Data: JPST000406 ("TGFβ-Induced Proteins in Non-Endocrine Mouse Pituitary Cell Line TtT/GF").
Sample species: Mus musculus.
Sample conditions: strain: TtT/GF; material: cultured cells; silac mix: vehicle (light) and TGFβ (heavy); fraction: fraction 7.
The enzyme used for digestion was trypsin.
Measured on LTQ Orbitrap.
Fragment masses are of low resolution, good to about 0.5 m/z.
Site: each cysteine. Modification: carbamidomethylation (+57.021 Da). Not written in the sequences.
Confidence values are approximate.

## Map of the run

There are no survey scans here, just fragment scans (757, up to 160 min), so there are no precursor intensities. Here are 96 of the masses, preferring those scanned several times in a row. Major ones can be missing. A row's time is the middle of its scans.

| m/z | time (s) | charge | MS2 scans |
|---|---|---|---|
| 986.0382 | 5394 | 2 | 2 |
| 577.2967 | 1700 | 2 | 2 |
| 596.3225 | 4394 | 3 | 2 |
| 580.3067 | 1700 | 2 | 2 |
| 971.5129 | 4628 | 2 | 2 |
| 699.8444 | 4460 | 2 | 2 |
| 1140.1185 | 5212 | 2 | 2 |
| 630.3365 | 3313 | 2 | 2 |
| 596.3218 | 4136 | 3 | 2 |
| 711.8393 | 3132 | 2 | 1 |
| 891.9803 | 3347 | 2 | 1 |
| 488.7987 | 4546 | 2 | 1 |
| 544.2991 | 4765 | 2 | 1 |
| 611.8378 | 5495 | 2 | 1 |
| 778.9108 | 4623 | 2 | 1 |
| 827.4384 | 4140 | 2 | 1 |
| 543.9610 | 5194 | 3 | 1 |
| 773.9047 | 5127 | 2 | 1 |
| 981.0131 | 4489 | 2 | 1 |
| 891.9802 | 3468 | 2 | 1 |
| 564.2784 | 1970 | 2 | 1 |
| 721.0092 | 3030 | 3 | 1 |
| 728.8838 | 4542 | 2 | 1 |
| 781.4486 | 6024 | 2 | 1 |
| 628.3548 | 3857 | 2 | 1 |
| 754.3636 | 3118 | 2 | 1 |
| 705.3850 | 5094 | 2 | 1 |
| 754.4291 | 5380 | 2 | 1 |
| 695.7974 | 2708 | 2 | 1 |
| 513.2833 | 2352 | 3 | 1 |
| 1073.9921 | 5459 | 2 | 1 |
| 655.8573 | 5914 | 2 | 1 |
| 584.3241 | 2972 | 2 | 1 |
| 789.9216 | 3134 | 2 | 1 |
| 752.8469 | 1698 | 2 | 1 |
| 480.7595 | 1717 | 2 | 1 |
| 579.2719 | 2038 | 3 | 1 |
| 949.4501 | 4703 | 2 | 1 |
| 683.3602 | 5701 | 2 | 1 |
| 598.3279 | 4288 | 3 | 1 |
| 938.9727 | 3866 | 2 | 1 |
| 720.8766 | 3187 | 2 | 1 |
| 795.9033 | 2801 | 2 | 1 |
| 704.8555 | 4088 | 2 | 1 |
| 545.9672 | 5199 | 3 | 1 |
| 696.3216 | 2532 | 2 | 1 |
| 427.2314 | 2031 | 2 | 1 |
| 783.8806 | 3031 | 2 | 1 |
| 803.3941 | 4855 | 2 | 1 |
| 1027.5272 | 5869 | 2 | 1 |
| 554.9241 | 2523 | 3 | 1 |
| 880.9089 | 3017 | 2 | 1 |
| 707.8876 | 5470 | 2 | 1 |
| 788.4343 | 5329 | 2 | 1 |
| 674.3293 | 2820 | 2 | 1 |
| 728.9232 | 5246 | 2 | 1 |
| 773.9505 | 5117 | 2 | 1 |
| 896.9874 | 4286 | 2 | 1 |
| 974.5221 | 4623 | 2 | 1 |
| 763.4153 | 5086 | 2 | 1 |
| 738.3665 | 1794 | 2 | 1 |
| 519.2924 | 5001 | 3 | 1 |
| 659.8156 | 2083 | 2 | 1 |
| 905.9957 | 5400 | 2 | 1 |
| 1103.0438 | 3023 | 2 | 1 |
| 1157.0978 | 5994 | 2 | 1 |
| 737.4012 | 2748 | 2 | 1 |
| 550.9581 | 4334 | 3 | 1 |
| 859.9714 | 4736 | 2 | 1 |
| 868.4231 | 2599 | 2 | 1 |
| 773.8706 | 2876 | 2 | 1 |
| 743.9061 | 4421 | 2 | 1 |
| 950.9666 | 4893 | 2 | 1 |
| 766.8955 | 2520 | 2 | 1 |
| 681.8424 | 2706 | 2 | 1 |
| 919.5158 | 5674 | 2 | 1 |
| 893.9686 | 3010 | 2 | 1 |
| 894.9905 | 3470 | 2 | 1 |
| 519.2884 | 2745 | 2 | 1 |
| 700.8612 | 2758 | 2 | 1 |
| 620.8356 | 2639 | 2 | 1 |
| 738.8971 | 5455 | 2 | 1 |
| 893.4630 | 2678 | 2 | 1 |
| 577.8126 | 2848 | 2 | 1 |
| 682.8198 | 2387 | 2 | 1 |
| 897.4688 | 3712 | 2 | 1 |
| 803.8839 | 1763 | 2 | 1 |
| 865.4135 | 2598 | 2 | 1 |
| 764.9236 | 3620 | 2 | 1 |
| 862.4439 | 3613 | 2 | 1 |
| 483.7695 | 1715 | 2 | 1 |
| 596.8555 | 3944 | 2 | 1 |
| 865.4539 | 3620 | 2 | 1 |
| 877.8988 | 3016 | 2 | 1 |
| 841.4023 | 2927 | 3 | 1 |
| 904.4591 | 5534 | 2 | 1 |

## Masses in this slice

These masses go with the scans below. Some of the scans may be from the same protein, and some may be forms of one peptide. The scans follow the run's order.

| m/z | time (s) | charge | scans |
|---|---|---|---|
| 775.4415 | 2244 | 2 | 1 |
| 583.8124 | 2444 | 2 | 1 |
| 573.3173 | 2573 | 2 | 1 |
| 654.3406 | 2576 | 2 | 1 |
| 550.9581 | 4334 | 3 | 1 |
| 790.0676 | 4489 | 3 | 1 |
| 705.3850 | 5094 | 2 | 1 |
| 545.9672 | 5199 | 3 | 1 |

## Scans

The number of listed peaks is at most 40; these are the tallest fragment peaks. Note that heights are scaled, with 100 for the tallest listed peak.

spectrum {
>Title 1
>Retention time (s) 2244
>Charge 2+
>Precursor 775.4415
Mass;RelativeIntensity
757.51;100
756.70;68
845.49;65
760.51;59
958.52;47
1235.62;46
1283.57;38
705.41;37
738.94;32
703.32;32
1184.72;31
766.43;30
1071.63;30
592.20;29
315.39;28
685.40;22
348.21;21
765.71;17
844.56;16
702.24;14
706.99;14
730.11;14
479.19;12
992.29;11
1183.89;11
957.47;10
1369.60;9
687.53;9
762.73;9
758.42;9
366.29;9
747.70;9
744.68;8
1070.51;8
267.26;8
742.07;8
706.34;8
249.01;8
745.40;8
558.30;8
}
Interpreted peaks: 315.39 y2, 558.30 y4, 845.49 y7, 958.52 y8, 1071.63 y9, 1184.72 y10, 1283.57 y11, 706.99 y12^2, 267.26 b2, 366.29 b3, 479.19 b4, 592.20 b5, 705.41 b6, 992.29 b9, 1235.62 b11, 1369.60 b12, 685.40 b12^2, 249.01 b2-H2O, 348.21 b3-H2O, 687.53 y5 or b6-H2O, 766.43 parent-H2O^2, 706.34 b6 isotope
Assignment: HEVLLISAEQDK[+6.0201]R[+6.0201] (confidence 99%)
Protein: Vigilin (Hdlbp, Q8VDJ3)

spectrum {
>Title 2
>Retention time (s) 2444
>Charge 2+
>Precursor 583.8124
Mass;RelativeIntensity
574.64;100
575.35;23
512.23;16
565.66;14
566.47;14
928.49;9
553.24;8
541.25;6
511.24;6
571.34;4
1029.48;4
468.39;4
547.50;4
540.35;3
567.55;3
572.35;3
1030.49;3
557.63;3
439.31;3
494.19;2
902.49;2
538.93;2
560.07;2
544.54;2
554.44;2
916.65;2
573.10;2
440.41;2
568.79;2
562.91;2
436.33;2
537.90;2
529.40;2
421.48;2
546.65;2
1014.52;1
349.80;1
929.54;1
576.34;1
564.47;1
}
Interpreted peaks: 565.66 y5, 928.49 y8, 1029.48 y9, 547.50 y5-H2O, 574.64 parent-H2O^2, 929.54 y8 isotope, 1030.49 y9 isotope
Assignment: HTFSEEVLAK[+6.0201] (confidence 98%)
Protein: Pentatricopeptide repeat-containing protein 2, mitochondrial (Ptcd2, Q8R3K3)

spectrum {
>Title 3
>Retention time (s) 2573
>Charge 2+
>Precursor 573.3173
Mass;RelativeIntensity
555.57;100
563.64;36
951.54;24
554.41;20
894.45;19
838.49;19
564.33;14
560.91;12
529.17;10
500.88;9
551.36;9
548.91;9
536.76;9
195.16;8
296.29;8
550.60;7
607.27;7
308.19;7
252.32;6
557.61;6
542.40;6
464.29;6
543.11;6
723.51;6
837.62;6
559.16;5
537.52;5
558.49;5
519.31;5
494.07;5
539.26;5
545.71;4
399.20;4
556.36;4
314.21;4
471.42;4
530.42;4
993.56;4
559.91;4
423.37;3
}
Interpreted peaks: 252.32 y2, 539.26 y5, 723.51 y7, 838.49 y8, 951.54 y9, 195.16 b2, 308.19 b3, 423.37 b4, 607.27 b6, 894.45 b9, 993.56 b10, 564.33 parent-H2O^2
Assignment: GHLDALTADVK[+6.0201] (confidence 99%)
Protein: Nuclear pore complex protein Nup107 (Nup107, Q8BH74)

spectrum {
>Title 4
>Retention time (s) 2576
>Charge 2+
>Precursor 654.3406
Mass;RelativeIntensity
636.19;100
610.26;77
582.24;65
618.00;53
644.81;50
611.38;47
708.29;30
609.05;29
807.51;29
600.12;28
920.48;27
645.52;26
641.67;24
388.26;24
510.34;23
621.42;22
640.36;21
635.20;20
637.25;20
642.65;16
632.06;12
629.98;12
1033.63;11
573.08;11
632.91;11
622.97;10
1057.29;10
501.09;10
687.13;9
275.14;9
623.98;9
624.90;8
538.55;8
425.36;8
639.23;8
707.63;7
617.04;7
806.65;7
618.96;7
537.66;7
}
Interpreted peaks: 621.42 y7, 708.29 y8, 807.51 y9, 920.48 y10, 1033.63 y11, 275.14 b2, 388.26 b3, 501.09 b4, 600.12 b5, 582.24 b5-H2O, 645.52 parent-H2O^2
Assignment: NCIIVSPDAGGAK[+6.0201] (confidence 80%)
Protein: Ribose-phosphate pyrophosphokinase 2 (Prps2, Q9CS42), if the peptide is right

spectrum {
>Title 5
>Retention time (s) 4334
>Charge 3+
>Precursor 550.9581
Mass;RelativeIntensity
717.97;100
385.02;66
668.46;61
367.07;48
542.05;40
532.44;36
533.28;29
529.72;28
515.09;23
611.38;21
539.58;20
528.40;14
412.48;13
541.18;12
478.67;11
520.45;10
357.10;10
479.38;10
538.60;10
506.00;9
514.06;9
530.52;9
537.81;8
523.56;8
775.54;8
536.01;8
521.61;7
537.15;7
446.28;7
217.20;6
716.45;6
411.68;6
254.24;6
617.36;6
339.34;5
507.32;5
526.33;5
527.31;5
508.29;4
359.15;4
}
Interpreted peaks: 617.36 y5, 716.45 y6, 479.38 y8^2, 529.72 y9^2, 611.38 y10^2, 668.46 y11^2, 717.97 y12^2, 775.54 y13^2, 217.20 b2, 411.68 b7^2
Assignment: TDVNYTQLVDLHAR[+6.0201] (confidence 99%)
Protein: Phospholipid hydroperoxide glutathione peroxidase GPX4 (Gpx4, O70325)

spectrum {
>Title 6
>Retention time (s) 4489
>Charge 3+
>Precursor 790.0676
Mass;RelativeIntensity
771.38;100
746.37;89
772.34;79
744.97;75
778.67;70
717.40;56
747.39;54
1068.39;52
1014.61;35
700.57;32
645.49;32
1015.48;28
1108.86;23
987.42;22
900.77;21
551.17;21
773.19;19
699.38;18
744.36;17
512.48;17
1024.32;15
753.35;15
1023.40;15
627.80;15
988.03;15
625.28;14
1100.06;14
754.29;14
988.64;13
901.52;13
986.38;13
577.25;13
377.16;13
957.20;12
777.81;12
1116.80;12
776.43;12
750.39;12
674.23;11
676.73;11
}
Interpreted peaks: 551.17 y5, 700.57 y13^2, 987.42 y18^2, 1023.40 b18^2, 1108.86 b20^2, 377.16 b3-H2O, 957.20 b17-H2O^2, 1014.61 b18-H2O^2, 750.39 b6-H2O or b13-H2O^2
Assignment: HPCFIIAEIGQNHQGDIDVAK[+6.0201] (confidence 55%); alternatively DKLGHILEEFATLQDEEPQR (confidence 10%)
Protein: N-acetylneuraminate-9-phosphate synthase (Nans, Q99J77), if the peptide is right

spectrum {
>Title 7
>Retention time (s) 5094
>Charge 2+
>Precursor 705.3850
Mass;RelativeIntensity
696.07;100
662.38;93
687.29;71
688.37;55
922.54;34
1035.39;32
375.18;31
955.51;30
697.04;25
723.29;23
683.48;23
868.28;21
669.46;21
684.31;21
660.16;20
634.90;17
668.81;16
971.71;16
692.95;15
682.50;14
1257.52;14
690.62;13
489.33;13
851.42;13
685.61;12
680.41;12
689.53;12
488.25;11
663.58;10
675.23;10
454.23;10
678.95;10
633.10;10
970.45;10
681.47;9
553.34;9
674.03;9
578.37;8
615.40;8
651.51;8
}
Interpreted peaks: 454.23 y4, 553.34 y5, 723.29 y7, 851.42 y8, 922.54 y9, 1035.39 y10, 375.18 b3, 488.25 b4, 687.29 b6, 1257.52 b12, 696.07 parent-H2O^2
Assignment: CDVIAQGIVMAVK[+6.0201] (confidence 99%)
Protein: Succinate--CoA ligase [ADP-forming] subunit beta, mitochondrial (Sucla2, Q9Z2I9)

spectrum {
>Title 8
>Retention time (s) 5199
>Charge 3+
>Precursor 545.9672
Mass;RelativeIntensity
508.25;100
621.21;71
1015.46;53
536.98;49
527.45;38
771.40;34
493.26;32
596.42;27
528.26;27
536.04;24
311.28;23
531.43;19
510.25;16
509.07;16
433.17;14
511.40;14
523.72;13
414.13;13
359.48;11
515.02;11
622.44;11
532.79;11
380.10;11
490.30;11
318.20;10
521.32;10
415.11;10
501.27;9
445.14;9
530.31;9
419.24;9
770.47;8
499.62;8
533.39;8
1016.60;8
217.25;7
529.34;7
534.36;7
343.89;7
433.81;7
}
Interpreted peaks: 445.14 y3, 771.40 y6, 1015.46 y8, 508.25 y8^2, 380.10 b3, 493.26 b4, 621.21 b5, 311.28 b5^2, 359.48 b6^2, 433.17 b7^2, 490.30 b8^2, 596.42 b10^2, 1016.60 y8 isotope
Assignment: HELLQPFNVLYEK[+6.0201] (confidence 99%)
Protein: Proliferation-associated protein 2G4 (Pa2g4, P50580)

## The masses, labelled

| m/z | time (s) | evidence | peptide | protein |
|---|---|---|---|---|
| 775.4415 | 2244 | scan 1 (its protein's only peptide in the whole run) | HEVLLISAEQDK[+6.0201]R[+6.0201] | Hdlbp (rests on one peptide) |
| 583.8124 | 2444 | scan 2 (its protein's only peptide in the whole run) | HTFSEEVLAK[+6.0201] | Ptcd2 (rests on one peptide) |
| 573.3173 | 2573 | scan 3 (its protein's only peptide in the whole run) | GHLDALTADVK[+6.0201] | Nup107 (rests on one peptide) |
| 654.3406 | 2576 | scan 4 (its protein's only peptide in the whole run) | NCIIVSPDAGGAK[+6.0201] (uncertain) | Prps2, if the peptide is right (rests on one peptide) |
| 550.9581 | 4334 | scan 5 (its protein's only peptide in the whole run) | TDVNYTQLVDLHAR[+6.0201] | Gpx4 (rests on one peptide) |
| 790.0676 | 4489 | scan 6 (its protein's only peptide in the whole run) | HPCFIIAEIGQNHQGDIDVAK[+6.0201] (uncertain) | Nans, if the peptide is right (rests on one peptide) |
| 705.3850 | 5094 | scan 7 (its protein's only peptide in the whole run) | CDVIAQGIVMAVK[+6.0201] | Sucla2 (rests on one peptide) |
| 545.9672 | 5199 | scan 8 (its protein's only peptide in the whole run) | HELLQPFNVLYEK[+6.0201] | Pa2g4 (rests on one peptide) |